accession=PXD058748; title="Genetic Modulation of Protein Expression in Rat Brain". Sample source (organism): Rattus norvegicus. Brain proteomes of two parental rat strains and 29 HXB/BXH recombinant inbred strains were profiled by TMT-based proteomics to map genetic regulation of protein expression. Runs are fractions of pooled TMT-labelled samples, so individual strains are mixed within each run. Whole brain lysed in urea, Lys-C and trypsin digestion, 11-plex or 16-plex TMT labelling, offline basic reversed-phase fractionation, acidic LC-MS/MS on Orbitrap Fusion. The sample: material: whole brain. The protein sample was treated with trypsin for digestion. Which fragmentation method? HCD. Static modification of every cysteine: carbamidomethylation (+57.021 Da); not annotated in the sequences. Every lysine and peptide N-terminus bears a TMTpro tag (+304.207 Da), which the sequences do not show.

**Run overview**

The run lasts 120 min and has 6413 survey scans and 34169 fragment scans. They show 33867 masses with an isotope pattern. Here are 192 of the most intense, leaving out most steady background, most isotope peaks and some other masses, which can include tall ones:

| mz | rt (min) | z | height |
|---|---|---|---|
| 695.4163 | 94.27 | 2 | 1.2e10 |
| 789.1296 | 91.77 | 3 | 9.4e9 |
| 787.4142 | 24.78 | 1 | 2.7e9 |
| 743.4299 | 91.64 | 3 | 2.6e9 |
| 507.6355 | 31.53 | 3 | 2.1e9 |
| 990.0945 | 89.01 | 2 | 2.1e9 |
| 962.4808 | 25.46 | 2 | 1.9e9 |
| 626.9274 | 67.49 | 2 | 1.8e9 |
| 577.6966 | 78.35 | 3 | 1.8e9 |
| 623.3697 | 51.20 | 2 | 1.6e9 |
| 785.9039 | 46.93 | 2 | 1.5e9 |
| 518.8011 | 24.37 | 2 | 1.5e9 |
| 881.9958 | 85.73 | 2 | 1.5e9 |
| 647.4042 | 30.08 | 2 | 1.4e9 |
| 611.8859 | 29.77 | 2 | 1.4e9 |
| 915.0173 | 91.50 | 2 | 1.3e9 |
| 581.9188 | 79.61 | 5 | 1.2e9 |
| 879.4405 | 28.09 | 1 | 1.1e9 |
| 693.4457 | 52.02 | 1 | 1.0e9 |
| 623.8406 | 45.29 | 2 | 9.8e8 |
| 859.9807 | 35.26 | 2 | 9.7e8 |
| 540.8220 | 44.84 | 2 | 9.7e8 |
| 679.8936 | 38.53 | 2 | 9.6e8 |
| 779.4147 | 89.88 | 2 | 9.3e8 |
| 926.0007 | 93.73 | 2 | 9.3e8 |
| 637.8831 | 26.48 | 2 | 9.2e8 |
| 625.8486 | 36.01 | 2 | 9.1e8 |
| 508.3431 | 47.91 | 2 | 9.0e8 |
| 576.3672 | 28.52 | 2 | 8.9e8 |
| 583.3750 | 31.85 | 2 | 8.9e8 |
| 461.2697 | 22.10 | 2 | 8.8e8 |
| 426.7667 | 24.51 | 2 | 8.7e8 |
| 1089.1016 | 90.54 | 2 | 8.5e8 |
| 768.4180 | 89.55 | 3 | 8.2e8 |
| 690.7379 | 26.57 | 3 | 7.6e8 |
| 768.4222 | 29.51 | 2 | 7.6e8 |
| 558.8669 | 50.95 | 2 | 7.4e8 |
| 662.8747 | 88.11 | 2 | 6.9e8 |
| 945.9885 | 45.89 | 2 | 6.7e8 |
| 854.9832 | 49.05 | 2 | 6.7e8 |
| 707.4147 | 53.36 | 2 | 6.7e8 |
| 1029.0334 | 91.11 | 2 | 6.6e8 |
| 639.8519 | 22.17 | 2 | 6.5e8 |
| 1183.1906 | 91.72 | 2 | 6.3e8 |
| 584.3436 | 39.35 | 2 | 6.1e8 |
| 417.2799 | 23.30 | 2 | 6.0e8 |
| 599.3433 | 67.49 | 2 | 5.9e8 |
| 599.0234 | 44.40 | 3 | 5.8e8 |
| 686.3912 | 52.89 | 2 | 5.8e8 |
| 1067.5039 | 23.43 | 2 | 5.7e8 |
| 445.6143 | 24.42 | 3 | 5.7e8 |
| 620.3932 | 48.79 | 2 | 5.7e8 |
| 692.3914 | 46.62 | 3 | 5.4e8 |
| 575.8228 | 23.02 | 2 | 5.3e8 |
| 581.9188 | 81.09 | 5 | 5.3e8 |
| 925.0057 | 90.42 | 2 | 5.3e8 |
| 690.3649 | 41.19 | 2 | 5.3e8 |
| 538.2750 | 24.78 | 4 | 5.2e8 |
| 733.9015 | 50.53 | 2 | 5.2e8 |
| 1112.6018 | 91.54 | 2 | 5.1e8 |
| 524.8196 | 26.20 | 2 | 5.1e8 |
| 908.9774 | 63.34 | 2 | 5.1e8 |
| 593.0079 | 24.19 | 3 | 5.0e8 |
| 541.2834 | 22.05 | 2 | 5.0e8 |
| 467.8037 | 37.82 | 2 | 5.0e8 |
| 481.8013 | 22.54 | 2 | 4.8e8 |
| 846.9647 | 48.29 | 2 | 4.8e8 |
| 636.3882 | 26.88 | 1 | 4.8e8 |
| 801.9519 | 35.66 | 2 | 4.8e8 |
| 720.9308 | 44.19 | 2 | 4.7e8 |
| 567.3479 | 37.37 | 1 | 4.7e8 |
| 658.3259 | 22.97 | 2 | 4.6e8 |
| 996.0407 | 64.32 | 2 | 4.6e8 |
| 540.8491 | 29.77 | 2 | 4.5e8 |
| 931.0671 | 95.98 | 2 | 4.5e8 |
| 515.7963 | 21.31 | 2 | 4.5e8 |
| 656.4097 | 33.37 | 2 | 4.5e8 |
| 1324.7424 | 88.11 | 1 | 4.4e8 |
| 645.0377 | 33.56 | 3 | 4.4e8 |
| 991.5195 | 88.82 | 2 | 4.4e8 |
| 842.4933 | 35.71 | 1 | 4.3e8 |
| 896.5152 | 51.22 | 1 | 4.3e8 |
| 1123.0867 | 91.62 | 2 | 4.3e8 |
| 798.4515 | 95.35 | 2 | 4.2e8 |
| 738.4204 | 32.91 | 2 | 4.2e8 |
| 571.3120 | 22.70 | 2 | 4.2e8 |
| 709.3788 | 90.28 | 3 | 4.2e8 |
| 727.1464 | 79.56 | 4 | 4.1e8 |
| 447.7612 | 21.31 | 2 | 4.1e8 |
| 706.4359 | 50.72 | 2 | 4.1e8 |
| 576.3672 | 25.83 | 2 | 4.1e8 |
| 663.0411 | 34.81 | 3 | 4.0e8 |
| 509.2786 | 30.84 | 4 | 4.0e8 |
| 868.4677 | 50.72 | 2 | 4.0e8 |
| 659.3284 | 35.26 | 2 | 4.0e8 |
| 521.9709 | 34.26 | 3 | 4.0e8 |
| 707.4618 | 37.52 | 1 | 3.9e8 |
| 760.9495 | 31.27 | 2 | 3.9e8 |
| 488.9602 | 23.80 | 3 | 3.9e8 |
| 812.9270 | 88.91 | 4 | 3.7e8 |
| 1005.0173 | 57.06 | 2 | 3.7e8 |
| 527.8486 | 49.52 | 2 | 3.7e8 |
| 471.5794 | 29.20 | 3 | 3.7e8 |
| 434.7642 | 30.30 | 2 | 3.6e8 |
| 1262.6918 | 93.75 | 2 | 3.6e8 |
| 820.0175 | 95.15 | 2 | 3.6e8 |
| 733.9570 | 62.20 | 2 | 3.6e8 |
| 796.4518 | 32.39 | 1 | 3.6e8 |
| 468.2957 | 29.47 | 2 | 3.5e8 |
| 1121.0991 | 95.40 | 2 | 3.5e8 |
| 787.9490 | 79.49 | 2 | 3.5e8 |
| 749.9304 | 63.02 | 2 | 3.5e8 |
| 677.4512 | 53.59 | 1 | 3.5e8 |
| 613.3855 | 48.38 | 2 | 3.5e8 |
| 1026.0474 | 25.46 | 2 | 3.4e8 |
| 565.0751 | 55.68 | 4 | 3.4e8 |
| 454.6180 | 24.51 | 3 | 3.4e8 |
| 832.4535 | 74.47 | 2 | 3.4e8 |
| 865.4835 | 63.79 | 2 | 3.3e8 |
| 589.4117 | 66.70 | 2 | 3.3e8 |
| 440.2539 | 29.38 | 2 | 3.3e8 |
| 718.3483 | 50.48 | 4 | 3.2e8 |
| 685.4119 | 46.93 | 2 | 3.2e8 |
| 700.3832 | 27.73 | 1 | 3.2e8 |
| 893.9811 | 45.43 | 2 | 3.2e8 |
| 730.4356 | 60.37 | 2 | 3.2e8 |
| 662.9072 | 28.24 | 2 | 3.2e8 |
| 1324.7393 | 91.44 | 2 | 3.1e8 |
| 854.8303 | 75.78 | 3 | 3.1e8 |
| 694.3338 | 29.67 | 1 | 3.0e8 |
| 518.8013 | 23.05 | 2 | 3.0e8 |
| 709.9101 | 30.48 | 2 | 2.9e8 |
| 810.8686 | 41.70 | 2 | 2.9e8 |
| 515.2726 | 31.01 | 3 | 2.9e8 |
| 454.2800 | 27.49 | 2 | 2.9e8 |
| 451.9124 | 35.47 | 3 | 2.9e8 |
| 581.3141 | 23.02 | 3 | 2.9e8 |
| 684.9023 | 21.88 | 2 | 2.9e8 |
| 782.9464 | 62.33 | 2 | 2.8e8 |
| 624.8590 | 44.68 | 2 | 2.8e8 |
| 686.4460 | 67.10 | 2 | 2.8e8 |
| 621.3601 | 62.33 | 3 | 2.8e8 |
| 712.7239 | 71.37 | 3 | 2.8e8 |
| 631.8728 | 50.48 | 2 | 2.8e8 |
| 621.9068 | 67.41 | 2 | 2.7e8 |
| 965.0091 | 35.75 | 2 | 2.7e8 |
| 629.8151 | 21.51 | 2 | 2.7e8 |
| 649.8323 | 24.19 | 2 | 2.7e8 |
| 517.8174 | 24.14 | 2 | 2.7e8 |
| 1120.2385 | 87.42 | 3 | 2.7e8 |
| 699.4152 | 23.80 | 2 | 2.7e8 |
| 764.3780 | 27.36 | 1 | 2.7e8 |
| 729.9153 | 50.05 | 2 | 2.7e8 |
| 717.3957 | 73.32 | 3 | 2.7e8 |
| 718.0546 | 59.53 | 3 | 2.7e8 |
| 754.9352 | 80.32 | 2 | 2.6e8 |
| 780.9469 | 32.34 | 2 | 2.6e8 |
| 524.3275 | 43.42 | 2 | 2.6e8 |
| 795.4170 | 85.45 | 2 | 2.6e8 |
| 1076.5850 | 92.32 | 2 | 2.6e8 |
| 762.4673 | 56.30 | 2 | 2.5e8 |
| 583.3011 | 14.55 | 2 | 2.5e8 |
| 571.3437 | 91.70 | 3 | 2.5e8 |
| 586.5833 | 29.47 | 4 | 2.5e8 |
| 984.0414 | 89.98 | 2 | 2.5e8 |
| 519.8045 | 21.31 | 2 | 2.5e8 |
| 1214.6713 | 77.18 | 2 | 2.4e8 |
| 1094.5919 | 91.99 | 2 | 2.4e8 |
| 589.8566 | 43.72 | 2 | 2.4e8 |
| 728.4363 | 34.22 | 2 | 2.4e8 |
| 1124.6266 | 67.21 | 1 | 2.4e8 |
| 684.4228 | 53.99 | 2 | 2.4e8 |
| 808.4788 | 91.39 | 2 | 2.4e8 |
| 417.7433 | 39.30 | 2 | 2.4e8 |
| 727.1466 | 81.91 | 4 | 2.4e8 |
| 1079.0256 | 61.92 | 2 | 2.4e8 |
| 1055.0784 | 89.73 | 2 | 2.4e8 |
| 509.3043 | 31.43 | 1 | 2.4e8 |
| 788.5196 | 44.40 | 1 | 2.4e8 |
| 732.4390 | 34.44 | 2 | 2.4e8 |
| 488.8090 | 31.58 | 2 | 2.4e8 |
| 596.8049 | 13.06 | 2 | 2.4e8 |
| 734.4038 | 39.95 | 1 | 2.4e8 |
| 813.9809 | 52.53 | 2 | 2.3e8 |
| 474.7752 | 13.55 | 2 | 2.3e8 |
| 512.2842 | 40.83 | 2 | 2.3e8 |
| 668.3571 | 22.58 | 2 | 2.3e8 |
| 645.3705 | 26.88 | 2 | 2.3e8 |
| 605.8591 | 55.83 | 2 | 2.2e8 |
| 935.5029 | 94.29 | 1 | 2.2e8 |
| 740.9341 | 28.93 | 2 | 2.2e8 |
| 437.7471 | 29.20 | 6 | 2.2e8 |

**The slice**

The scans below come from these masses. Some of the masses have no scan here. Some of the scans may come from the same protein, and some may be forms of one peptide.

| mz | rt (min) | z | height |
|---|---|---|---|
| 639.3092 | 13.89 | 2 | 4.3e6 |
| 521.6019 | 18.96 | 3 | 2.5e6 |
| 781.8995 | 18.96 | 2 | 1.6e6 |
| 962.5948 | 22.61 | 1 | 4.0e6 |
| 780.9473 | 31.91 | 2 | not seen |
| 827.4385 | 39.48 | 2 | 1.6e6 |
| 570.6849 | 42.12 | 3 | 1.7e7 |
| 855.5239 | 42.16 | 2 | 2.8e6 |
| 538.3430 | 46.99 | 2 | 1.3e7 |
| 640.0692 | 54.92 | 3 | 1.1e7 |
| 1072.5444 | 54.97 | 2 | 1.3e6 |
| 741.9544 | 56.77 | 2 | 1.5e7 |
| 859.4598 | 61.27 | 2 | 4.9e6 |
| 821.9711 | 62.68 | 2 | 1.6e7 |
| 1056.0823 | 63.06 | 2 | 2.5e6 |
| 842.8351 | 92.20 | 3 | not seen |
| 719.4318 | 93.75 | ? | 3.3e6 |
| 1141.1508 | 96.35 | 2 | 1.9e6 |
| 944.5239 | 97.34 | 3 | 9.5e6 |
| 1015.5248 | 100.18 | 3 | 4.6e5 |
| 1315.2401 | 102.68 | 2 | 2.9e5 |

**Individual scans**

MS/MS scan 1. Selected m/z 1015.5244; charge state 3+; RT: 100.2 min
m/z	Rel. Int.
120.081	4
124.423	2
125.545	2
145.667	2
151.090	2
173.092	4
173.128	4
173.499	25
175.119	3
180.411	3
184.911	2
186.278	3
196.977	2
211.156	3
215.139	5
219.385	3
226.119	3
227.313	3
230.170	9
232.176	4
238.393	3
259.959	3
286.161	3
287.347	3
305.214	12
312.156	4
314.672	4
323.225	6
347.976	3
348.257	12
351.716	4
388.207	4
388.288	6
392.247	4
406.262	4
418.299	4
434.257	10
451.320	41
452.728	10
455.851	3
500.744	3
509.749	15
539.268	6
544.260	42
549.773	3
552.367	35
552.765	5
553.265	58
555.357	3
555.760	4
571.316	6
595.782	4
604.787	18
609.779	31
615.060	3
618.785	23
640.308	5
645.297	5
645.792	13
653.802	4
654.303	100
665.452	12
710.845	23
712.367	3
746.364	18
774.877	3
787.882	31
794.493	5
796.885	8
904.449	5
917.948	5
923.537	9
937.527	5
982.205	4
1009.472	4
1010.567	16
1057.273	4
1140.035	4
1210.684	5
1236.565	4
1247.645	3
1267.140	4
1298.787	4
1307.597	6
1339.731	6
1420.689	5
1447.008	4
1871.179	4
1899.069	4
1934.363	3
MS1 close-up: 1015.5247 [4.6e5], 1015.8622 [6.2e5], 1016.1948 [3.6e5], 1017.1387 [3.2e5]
Suggested sequence: EHGFENSMALATIESISEELTK (prob. 99%)
Ion assignments: 120.081: Imm-F, 173.092: AT internal, 215.139: TI internal, 286.161: b2++, 305.214: intact tag, 314.672: b3++, 388.207: b4++, 406.262: a1, 434.257: b1, 451.320: y1, 452.728: b5++, 500.744: b6-H2O++, 509.749: b6++, 544.260: b7-H2O++, 552.367: y2, 553.265: b7++, 571.316: b2, 609.779: b8-H2O++, 618.785: b8++, 645.297: b9-H2O++, 645.792: b9-NH3++, 654.303: b9++, 665.452: y3, 710.845: b10++, 746.364: b11++, 787.882: b12-H2O++, 794.493: y4, 796.885: b12++, 904.449: b5, 917.948: b14++, 923.537: y5, 1010.567: y6, 1210.684: y8, 1236.565: b8, 1307.597: b9, 1339.731: y9, 1420.689: b10

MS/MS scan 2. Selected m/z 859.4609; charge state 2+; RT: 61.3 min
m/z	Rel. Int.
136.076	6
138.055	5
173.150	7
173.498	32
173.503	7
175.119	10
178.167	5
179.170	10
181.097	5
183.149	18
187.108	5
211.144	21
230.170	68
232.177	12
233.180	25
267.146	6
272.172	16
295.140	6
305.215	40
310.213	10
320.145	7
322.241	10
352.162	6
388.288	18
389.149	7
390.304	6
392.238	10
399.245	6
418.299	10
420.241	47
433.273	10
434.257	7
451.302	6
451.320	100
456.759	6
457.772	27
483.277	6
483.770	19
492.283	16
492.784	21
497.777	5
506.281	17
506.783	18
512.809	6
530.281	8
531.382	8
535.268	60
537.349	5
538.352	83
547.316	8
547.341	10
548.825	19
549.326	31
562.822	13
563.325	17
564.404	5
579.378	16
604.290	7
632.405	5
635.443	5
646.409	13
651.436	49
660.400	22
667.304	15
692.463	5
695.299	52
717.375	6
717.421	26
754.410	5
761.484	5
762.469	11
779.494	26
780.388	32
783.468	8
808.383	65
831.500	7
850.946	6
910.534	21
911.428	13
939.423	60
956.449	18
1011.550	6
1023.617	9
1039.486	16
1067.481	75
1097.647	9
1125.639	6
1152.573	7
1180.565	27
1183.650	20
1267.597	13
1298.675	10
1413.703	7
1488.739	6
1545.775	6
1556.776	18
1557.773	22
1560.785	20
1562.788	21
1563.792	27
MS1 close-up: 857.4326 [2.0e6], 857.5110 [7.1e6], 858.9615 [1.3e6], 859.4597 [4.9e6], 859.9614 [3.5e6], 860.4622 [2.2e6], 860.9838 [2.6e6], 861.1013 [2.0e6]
Suggested sequence: DDCLMQLSK (prob. 99%)
Ion assignments: 305.215: intact tag, 389.149: DCL internal, 420.241: b1, 451.320: y1, 535.268: b2, 538.352: y2, 651.436: y3, 667.304: a3, 695.299: b3, 761.484: y4-H2O, 762.469: y4-NH3, 779.494: y4, 780.388: a4, 808.383: b4, 850.946: precursor-NH3++, 910.534: y5, 911.428: a5, 939.423: b5, 1023.617: y6, 1039.486: a6, 1067.481: b6, 1152.573: a7, 1180.565: b7, 1183.650: y7, 1267.597: b8, 1298.675: y8

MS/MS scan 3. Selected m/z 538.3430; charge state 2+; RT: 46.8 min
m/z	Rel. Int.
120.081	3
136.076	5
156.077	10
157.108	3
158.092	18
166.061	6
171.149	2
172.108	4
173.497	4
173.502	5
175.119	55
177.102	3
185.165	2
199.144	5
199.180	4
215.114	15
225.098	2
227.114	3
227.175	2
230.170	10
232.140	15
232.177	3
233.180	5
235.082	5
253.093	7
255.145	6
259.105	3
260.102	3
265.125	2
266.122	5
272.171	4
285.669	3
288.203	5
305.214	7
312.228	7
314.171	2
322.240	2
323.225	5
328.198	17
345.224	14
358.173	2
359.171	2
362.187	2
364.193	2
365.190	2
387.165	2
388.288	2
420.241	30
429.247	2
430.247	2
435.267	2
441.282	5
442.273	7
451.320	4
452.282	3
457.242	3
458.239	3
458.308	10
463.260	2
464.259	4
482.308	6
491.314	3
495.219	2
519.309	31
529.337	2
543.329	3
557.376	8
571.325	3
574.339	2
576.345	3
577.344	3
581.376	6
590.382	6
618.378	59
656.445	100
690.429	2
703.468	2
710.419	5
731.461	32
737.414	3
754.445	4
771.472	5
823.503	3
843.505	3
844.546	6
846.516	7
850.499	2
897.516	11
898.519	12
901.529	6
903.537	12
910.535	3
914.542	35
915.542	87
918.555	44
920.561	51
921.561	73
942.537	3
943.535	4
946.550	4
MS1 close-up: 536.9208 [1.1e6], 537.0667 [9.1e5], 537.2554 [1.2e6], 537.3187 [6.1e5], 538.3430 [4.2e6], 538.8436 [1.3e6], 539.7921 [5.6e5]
Suggested sequence: DVVILGR (prob. 85%); DVVLLGR (prob. 10%)
I/L variants: identical fragment masses.
Ion assignments (top candidate): 157.108: y1-H2O, 158.092: y1-NH3, 171.149: VV-CO internal, 175.119: y1, 199.144: VV internal, 199.180: IL-CO internal, 215.114: y2-NH3, 227.175: IL internal, 232.140: y2, 305.214: intact tag, 312.228: VVI internal, 328.198: y3-NH3, 345.224: y3, 420.241: b1, 441.282: y4-NH3, 458.308: y4, 491.314: a2, 519.309: b2, 529.337: precursor-H2O++, 557.376: y5, 590.382: a3, 618.378: b3, 656.445: y6, 703.468: a4, 731.461: b4, 844.546: b5

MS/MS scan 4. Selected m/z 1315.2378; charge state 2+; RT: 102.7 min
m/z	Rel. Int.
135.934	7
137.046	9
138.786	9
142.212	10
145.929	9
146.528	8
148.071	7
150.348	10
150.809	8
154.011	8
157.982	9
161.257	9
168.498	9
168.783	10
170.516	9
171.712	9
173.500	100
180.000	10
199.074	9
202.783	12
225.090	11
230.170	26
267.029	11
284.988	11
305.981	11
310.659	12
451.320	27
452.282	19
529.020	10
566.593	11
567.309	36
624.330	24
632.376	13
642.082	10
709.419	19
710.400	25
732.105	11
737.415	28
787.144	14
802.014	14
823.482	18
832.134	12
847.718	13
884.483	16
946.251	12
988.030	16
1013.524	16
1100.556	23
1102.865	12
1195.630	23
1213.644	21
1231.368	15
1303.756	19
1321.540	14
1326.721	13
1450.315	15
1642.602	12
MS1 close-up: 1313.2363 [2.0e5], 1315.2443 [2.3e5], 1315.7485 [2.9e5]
Suggested sequence: FDGIFESLLPVNGLLSGDK (prob. 99%)
Ion assignments: 451.320: y1, 452.282: b1, 567.309: b2, 624.330: b3, 709.419: a4, 710.400: y4, 737.415: b4, 823.482: y5, 884.483: b5, 1013.524: b6, 1100.556: b7, 1195.630: b8-H2O, 1213.644: b8, 1303.756: y10, 1326.721: b9

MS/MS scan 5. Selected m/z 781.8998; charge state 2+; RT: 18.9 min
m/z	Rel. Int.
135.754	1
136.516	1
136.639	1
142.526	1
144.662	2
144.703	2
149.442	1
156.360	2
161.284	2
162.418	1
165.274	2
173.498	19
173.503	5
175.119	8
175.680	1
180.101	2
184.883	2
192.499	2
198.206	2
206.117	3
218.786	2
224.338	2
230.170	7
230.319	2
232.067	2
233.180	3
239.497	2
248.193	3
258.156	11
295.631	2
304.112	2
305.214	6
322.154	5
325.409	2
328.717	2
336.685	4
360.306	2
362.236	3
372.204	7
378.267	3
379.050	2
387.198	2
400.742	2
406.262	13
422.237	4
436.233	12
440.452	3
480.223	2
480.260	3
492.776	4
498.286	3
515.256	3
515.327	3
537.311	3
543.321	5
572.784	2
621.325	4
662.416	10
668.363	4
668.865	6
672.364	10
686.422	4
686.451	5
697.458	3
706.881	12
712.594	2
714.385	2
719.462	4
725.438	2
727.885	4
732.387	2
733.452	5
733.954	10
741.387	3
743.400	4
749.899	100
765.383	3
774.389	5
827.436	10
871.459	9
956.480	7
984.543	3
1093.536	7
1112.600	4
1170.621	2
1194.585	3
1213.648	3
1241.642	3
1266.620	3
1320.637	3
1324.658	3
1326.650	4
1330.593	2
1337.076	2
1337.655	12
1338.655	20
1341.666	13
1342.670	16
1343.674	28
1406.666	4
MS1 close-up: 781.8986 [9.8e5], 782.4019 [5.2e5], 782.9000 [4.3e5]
Suggested sequence: THEAQIQEM(+15.99)R (prob. 99%)
Ion assignments: 175.119: y1, 258.156: y2-CH4SO, 305.214: intact tag, 322.154: y2, 378.267: a1, 387.198: y3-CH4SO, 406.262: b1, 436.233: b5++, 492.776: b6++, 515.256: y4-CH4SO, 515.327: a2, 543.321: b2, 621.325: b8++, 672.364: b3, 743.400: b4, 749.899: precursor-CH4SO++, 827.436: y7-CH4SO, 871.459: b5, 956.480: y8-CH4SO, 984.543: b6, 1093.536: y9-CH4SO, 1112.600: b7, 1213.648: a8, 1241.642: b8

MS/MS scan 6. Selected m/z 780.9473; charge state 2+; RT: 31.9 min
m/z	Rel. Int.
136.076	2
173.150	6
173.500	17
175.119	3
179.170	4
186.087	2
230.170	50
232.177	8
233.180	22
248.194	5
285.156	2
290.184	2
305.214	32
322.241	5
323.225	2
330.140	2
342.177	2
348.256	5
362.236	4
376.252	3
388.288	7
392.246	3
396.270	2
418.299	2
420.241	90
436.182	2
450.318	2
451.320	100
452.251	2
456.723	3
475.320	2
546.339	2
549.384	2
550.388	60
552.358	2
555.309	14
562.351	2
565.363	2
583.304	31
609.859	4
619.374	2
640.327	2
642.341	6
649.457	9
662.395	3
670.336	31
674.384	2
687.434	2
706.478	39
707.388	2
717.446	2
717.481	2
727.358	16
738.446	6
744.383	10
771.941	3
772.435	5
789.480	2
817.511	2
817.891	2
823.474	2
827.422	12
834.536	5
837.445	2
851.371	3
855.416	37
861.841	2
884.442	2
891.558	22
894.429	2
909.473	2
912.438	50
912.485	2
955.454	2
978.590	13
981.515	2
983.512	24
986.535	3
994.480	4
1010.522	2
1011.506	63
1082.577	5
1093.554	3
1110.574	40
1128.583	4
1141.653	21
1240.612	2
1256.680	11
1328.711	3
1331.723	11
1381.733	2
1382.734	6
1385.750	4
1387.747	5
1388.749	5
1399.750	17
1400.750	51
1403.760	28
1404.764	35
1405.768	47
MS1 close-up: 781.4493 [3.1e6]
Suggested sequence: DYSGQGVVK (prob. 99%)
Ion assignments: 136.076: Imm-Y, 186.087: GQ internal, 285.156: QGV internal, 305.214: intact tag, 330.140: SGQG internal, 342.177: GQGV internal, 392.246: a1, 420.241: b1, 436.182: YSGQ internal, 451.320: y1, 550.388: y2, 555.309: a2, 583.304: b2, 642.341: a3, 649.457: y3, 670.336: b3, 706.478: y4, 727.358: b4, 771.941: precursor-H2O++, 772.435: precursor-NH3++, 817.511: y5-NH3, 827.422: a5, 834.536: y5, 855.416: b5, 884.442: a6, 891.558: y6, 894.429: b6-H2O, 912.438: b6, 978.590: y7, 983.512: a7, 994.480: b7-NH3, 1011.506: b7, 1082.577: a8, 1093.554: b8-NH3, 1110.574: b8, 1141.653: y8

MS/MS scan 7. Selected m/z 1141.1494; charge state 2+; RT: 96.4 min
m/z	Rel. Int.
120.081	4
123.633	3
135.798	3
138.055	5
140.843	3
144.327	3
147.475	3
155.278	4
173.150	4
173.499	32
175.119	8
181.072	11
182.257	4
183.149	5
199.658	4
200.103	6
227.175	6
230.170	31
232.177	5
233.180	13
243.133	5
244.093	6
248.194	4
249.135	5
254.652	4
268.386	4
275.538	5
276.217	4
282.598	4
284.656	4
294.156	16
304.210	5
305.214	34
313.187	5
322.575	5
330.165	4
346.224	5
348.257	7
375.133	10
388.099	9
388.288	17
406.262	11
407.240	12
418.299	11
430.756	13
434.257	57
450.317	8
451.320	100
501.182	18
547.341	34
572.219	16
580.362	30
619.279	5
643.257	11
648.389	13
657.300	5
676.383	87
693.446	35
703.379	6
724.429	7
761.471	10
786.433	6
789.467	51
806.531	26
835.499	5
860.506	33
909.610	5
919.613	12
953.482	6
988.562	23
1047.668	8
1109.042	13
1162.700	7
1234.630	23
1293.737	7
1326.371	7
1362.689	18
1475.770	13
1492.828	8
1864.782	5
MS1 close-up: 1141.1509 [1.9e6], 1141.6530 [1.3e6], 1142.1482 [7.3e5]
Suggested sequence: ELEIAQMDQLLLEK (prob. 99%)
Ion assignments: 200.103: AQ internal, 227.175: LL internal, 243.133: LE internal, 244.093: DQ internal, 305.214: intact tag, 313.187: IAQ internal, 375.133: QMD internal, 406.262: a1, 434.257: b1, 451.320: y1, 547.341: b2, 580.362: y2, 648.389: a3, 676.383: b3, 693.446: y3, 761.471: a4, 789.467: b4, 806.531: y4, 860.506: b5, 919.613: y5, 988.562: b6, 1047.668: y6, 1162.700: y7, 1234.630: b8, 1293.737: y8, 1362.689: b9, 1475.770: b10, 1492.828: y10

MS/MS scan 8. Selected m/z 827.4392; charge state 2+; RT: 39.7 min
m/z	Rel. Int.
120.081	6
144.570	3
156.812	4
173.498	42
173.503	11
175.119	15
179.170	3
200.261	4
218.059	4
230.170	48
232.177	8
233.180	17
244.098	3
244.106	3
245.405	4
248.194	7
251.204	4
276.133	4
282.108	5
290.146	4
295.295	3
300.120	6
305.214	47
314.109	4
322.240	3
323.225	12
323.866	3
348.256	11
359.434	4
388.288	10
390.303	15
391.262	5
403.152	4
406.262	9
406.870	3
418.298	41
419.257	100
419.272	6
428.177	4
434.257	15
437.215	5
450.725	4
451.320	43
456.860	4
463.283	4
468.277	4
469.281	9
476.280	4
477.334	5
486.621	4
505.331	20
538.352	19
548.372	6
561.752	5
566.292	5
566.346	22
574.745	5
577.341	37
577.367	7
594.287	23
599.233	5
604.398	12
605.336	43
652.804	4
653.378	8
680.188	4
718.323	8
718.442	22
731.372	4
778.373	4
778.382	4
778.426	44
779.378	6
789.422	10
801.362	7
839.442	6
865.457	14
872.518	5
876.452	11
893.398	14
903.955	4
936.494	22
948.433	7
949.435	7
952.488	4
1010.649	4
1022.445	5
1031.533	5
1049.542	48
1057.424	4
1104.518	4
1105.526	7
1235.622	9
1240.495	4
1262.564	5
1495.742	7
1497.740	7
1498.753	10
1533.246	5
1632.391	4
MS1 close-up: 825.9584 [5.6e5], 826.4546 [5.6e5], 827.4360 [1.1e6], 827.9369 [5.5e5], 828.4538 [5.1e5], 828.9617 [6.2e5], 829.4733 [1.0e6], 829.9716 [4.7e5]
Suggested sequence: NWPSSPDDK (prob. 99%)
Ion assignments: 282.108: SPD-H2O internal, 300.120: SPD internal, 305.214: intact tag, 391.262: a1, 419.257: b1, 451.320: y1, 566.346: y2, 577.341: a2, 599.233: PSSPDD internal, 605.336: b2, 778.426: y4, 789.422: b4, 865.457: y5, 876.452: b5, 952.488: y6, 1031.533: y7-H2O, 1049.542: y7, 1235.622: y8

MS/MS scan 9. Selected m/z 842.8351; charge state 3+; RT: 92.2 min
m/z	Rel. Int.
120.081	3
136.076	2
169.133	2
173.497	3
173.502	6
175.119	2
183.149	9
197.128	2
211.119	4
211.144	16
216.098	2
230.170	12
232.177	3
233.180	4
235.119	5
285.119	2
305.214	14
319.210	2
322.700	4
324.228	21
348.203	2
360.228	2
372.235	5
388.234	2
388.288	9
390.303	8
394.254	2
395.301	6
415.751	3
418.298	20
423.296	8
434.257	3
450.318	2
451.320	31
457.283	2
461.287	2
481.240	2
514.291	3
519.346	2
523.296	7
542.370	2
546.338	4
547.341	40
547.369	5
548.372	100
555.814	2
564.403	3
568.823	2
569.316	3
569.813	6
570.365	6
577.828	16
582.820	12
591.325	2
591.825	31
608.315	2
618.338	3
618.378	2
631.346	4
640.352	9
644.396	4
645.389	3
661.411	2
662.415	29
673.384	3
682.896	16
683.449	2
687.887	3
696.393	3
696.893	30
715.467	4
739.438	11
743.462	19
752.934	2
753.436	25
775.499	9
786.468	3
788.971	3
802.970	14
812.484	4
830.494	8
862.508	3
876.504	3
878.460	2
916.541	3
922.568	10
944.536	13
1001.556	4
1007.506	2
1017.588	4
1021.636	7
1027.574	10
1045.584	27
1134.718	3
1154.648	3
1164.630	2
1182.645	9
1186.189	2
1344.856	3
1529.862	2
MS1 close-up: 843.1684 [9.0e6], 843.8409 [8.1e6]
Suggested sequence: IEPVSNTHPLLVFINPK (prob. 99%)
Ion assignments: 120.081: Imm-F, 169.133: PV-CO internal, 183.149: PL-CO internal, 197.128: PV internal, 211.144: PL internal, 216.098: NT internal, 235.119: HP internal, 305.214: intact tag, 324.228: PLL internal, 348.203: HPL internal, 360.228: LVF internal, 390.303: a1, 418.298: b1, 423.296: PLLV internal, 451.320: y1, 461.287: HPLL internal, 519.346: a2, 547.341: b2, 548.372: y2, 570.365: PLLVF internal, 582.820: b8-H2O++, 591.825: b8++, 631.346: b9-H2O++, 640.352: b9++, 644.396: b3, 645.389: y3-NH3, 662.415: y3, 683.449: PLLVFI internal, 687.887: b10-H2O++, 696.893: b10++, 715.467: a4, 743.462: b4, 753.436: b11++, 775.499: y4, 802.970: b12++, 812.484: b5-H2O, 830.494: b5, 876.504: b13++, 916.541: a6, 922.568: y5, 944.536: b6, 1017.588: a7, 1021.636: y6, 1027.574: b7-H2O, 1045.584: b7, 1134.718: y7, 1154.648: a8, 1164.630: b8-H2O, 1182.645: b8, 1344.856: y9

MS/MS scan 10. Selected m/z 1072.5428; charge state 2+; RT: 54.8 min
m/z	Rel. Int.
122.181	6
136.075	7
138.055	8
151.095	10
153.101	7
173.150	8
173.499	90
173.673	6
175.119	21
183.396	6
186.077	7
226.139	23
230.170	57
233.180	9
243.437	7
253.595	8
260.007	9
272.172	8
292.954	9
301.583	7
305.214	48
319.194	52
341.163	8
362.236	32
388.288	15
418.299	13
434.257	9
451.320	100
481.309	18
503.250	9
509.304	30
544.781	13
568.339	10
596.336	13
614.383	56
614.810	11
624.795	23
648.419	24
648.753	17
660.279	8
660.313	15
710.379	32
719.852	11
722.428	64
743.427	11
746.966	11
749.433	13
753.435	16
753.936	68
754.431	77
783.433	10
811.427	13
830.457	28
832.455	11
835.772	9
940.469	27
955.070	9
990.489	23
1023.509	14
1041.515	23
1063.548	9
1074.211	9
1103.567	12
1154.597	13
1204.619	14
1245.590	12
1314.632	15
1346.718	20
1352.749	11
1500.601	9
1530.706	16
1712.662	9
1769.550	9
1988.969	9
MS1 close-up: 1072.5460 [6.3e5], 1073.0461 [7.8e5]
Suggested sequence: GFSNTETLCSEYK (prob. 99%)
Ion assignments: 136.075: Imm-Y, 305.214: intact tag, 362.236: b1, 451.320: y1, 481.309: a2, 509.304: b2, 568.339: a3, 596.336: b3, 614.383: y2, 710.379: b4, 743.427: y3, 783.433: a5, 811.427: b5, 830.457: y4, 940.469: b6, 990.489: y5, 1023.509: b7-H2O, 1041.515: b7, 1063.548: precursor-H2O++, 1103.567: y6, 1154.597: b8, 1204.619: y7, 1314.632: b9, 1530.706: b11

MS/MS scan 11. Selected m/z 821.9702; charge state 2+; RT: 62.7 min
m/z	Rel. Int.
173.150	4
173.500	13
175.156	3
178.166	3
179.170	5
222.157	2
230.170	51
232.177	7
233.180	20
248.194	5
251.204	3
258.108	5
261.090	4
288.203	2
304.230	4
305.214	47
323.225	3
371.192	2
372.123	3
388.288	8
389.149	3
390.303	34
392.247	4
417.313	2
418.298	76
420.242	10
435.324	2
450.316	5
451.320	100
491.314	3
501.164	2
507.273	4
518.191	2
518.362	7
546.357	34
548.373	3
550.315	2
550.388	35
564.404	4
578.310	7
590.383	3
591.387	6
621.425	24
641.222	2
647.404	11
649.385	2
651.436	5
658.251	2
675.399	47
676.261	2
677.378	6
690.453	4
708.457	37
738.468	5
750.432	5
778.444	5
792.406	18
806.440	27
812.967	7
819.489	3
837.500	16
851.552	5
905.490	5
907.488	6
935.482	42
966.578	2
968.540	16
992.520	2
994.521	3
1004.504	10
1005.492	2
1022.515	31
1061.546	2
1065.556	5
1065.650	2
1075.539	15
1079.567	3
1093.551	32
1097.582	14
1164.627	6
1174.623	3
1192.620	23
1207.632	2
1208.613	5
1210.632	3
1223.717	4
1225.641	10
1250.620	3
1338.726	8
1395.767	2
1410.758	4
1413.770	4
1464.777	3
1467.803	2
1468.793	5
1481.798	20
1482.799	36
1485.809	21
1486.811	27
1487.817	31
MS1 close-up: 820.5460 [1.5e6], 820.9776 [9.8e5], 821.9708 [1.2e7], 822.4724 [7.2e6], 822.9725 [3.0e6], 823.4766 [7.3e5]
Suggested sequence: LQEMESAVK (prob. 99%)
Ion assignments: 258.108: QE internal, 261.090: EM internal, 305.214: intact tag, 389.149: QEM internal, 390.303: a1, 418.298: b1, 451.320: y1, 518.191: QEME internal, 518.362: a2, 546.357: b2, 550.388: y2, 621.425: y3, 647.404: a3, 675.399: b3, 690.453: y4-H2O, 708.457: y4, 778.444: a4, 806.440: b4, 812.967: precursor-H2O++, 819.489: y5-H2O, 837.500: y5, 907.488: a5, 935.482: b5, 968.540: y6, 994.521: a6, 1004.504: b6-H2O, 1005.492: b6-NH3, 1022.515: b6, 1065.556: a7, 1075.539: b7-H2O, 1079.567: y7-H2O, 1093.551: b7, 1097.582: y7, 1164.627: a8, 1192.620: b8, 1207.632: y8-H2O, 1208.613: y8-NH3, 1225.641: y8

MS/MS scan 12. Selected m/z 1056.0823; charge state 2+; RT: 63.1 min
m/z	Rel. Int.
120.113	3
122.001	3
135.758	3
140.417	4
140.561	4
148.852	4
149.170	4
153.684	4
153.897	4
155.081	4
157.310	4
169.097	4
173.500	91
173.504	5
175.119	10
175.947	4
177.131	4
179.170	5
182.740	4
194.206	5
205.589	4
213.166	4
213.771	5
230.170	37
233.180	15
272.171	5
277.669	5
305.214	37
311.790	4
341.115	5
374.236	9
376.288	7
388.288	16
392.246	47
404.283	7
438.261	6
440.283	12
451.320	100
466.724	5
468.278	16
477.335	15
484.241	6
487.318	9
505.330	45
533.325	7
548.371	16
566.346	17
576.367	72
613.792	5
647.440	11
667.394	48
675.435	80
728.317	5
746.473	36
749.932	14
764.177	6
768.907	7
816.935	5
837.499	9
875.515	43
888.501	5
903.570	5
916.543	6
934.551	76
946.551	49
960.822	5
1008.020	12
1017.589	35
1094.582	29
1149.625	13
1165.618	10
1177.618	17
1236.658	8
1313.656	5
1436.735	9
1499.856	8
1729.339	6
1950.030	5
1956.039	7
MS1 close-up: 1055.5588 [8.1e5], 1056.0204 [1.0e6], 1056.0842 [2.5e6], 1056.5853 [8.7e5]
Suggested sequence: SIAVAEAACPGITDK (prob. 99%)
Ion assignments: 155.081: PG internal, 305.214: intact tag, 392.246: b1, 451.320: y1, 477.335: a2, 484.241: PGITD internal, 487.318: b2-H2O, 505.330: b2, 548.371: a3, 566.346: y2, 576.367: b3, 647.440: a4, 667.394: y3, 675.435: b4, 746.473: b5, 837.499: y5, 875.515: b6, 916.543: y6-H2O, 934.551: y6, 946.551: b7, 1017.589: b8, 1094.582: y7, 1149.625: a9, 1165.618: y8, 1177.618: b9, 1236.658: y9, 1436.735: y11

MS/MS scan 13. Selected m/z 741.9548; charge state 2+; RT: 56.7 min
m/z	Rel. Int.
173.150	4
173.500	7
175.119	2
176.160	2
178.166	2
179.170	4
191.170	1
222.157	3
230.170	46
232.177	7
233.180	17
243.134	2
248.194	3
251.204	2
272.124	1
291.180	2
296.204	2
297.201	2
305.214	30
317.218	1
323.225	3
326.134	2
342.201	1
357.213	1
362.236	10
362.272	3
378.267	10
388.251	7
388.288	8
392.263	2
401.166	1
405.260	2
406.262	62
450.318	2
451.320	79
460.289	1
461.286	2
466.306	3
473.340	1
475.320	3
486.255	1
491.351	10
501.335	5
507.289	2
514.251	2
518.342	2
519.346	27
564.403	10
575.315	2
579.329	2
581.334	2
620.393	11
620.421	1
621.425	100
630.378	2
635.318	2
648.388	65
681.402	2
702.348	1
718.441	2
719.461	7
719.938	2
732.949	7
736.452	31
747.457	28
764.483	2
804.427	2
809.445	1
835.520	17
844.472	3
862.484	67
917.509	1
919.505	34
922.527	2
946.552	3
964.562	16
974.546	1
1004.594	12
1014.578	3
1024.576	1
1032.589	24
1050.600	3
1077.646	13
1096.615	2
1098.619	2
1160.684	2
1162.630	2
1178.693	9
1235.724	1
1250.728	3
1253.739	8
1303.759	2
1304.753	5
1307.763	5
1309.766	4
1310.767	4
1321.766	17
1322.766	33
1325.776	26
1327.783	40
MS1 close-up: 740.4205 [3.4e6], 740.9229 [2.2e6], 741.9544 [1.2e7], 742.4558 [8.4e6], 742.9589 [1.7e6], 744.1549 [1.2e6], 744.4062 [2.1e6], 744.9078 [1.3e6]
Suggested sequence: TIEVDGIK (prob. 99%)
Ion assignments: 243.134: IE internal, 272.124: VDG internal, 305.214: intact tag, 342.201: IEV internal, 378.267: a1, 401.166: EVDG internal, 406.262: b1, 451.320: y1, 491.351: a2, 501.335: b2-H2O, 519.346: b2, 564.403: y2, 620.393: a3, 621.425: y3, 630.378: b3-H2O, 648.388: b3, 718.441: y4-H2O, 719.461: a4, 732.949: precursor-H2O++, 736.452: y4, 747.457: b4, 835.520: y5, 844.472: b5-H2O, 862.484: b5, 919.505: b6, 946.552: y6-H2O, 964.562: y6, 1004.594: a7, 1014.578: b7-H2O, 1032.589: b7, 1077.646: y7

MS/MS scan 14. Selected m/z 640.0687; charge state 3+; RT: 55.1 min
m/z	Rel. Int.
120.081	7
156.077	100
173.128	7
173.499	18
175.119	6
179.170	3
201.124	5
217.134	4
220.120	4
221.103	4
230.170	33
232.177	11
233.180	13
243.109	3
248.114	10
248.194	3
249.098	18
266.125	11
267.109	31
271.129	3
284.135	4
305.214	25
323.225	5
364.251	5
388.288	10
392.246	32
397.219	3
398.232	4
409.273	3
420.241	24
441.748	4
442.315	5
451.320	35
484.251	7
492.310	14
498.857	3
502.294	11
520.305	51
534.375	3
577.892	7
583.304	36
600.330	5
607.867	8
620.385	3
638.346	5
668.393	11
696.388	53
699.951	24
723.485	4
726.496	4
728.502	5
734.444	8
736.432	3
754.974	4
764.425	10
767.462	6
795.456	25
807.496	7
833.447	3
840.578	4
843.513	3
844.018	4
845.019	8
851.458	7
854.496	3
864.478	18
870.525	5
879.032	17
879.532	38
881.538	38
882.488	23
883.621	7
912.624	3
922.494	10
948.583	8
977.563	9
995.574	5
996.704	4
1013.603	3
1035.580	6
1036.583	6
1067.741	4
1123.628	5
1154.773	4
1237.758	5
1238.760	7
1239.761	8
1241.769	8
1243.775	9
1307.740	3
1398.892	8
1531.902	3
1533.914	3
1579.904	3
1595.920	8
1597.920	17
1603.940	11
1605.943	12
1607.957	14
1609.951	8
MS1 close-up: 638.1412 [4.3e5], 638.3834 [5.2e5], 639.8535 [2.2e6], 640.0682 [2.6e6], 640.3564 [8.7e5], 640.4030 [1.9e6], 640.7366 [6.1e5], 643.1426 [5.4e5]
Suggested sequence: SQPFSALKK (prob. 99%)
Ion assignments: 120.081: Imm-F, 305.214: intact tag, 364.251: a1, 392.246: b1, 442.315: y2++, 451.320: y1, 492.310: a2, 498.857: y3++, 502.294: b2-H2O, 520.305: b2, 534.375: y4++, 577.892: y5++, 600.330: b3-NH3, 699.951: y7++, 734.444: b8++, 736.432: a4, 754.974: y8-H2O++, 764.425: b4, 833.447: b5-H2O, 851.458: b5, 883.621: y2, 922.494: b6, 948.583: PFSALK internal, 996.704: y3, 1035.580: b7, 1036.583: b7 isotope, 1067.741: y4, 1154.773: y5, 1398.892: y7

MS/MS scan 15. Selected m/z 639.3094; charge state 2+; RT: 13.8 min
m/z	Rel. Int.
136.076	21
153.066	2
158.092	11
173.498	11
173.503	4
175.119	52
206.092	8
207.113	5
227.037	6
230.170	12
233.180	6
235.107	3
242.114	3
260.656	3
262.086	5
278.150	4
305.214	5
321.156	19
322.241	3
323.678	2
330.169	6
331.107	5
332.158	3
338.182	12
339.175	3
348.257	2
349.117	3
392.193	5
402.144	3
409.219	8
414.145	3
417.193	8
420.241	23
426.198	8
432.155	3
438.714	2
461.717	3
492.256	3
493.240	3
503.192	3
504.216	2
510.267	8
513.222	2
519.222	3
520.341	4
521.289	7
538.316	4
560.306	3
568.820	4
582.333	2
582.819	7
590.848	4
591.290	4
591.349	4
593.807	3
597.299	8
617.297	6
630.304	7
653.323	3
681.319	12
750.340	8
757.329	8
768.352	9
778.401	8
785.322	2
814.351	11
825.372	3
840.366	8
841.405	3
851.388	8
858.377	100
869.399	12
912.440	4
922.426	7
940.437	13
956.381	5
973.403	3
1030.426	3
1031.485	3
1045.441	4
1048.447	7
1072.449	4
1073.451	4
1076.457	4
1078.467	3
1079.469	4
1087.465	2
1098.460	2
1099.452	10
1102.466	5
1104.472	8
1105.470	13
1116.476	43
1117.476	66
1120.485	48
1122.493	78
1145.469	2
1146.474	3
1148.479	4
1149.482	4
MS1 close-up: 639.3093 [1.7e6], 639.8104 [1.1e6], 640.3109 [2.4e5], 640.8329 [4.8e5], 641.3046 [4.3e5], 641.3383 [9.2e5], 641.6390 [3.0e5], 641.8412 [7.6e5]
Suggested sequence: DTCSTAYR (prob. 99%)
Ion assignments: 136.076: Imm-Y, 158.092: y1-NH3, 175.119: y1, 207.113: AY-CO internal, 235.107: AY internal, 262.086: TC internal, 305.214: intact tag, 321.156: y2-NH3, 331.107: TCS-H2O internal, 338.182: y2, 349.117: TCS internal, 392.193: y3-NH3, 409.219: y3, 420.241: b1, 492.256: y4-H2O, 493.240: y4-NH3, 510.267: y4, 521.289: b2, 597.299: y5, 630.304: precursor-H2O++, 653.323: a3, 681.319: b3, 750.340: b4-H2O, 757.329: y6, 768.352: b4, 840.366: y7-H2O, 841.405: a5, 851.388: b5-H2O, 858.377: y7, 869.399: b5, 912.440: a6, 922.426: b6-H2O, 940.437: b6

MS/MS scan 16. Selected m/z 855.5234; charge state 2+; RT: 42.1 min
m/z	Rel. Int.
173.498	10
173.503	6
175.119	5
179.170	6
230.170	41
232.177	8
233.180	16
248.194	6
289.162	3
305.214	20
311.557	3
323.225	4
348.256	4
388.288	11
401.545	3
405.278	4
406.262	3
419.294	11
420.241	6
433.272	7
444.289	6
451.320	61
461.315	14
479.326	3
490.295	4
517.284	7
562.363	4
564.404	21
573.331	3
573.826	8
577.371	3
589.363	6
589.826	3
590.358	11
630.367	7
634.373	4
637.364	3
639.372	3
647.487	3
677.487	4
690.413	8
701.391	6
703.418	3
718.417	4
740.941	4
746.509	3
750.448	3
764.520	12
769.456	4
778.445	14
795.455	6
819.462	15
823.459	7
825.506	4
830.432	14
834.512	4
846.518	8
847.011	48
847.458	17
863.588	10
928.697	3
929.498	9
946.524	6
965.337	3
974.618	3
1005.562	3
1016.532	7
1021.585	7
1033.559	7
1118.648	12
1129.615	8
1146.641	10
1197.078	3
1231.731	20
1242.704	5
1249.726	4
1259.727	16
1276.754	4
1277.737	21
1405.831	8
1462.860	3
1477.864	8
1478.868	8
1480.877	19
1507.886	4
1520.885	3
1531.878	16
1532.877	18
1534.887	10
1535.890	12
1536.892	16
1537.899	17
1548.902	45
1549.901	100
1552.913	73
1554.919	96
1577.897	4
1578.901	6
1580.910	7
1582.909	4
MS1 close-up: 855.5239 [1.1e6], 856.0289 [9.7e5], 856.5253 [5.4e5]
Suggested sequence: REQEVSILK (prob. 99%)
Ion assignments: 305.214: intact tag, 451.320: y1, 461.315: b1, 517.284: b6++, 562.363: a2, 564.404: y2, 573.331: b2-NH3, 573.826: b7++, 590.358: b2, 630.367: b8++, 677.487: y3, 701.391: b3-NH3, 718.417: b3, 746.509: y4-H2O, 764.520: y4, 819.462: a4, 830.432: b4-NH3, 846.518: precursor-H2O++, 847.011: precursor-NH3++, 847.458: b4, 863.588: y5, 929.498: b5-NH3, 946.524: b5, 974.618: y6-H2O, 1005.562: a6, 1016.532: b6-NH3, 1033.559: b6, 1118.648: a7, 1129.615: b7-NH3, 1146.641: b7, 1231.731: y8-H2O, 1242.704: b8-NH3, 1249.726: y8, 1259.727: b8

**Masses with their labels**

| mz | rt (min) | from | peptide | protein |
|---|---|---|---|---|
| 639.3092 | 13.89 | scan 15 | DTCSTAYR | Exoc4 |
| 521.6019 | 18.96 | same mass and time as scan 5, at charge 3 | THEAQIQEM(+15.99)R | Myh9 |
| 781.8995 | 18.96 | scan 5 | THEAQIQEM(+15.99)R | Myh9 |
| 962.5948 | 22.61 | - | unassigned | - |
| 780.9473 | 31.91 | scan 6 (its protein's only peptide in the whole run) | DYSGQGVVK | Wdr1 (rests on one peptide) |
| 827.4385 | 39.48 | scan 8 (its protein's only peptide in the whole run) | NWPSSPDDK | Pdlim4 (rests on one peptide) |
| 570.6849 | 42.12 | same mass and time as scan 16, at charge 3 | REQEVSILK | Myh9 |
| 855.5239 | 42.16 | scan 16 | REQEVSILK | Myh9 |
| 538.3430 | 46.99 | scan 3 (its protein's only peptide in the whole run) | DVVILGR | Oga (rests on one peptide) |
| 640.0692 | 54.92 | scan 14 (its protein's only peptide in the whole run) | SQPFSALKK | Cpm (rests on one peptide) |
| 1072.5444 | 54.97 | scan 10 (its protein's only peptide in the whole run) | GFSNTETLCSEYK | Usp12 (rests on one peptide) |
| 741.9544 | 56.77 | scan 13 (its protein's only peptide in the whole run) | TIEVDGIK | Rab15 (rests on one peptide) |
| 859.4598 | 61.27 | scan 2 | DDCLMQLSK | Cryl1 |
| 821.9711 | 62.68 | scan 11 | LQEMESAVK | Myh9 |
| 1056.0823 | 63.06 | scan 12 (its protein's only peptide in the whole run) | SIAVAEAACPGITDK | Stk26 (rests on one peptide) |
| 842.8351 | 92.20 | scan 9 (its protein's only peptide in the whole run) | IEPVSNTHPLLVFINPK | Dgka (rests on one peptide) |
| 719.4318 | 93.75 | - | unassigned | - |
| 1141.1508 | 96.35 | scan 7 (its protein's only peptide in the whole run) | ELEIAQMDQLLLEK | Golgb1 (rests on one peptide) |
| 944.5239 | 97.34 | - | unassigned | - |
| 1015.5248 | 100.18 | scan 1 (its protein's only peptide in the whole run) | EHGFENSMALATIESISEELTK | Sytl5 (rests on one peptide) |
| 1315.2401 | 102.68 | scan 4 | FDGIFESLLPVNGLLSGDK | Eps15l1 |

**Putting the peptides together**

- Scans 5, 11 and 16: 3 peptides of Myosin-9 (Myh9, Q62812). These scans cover residues 1165-1173, 1182-1191 and 1795-1803 of its 1961 residues.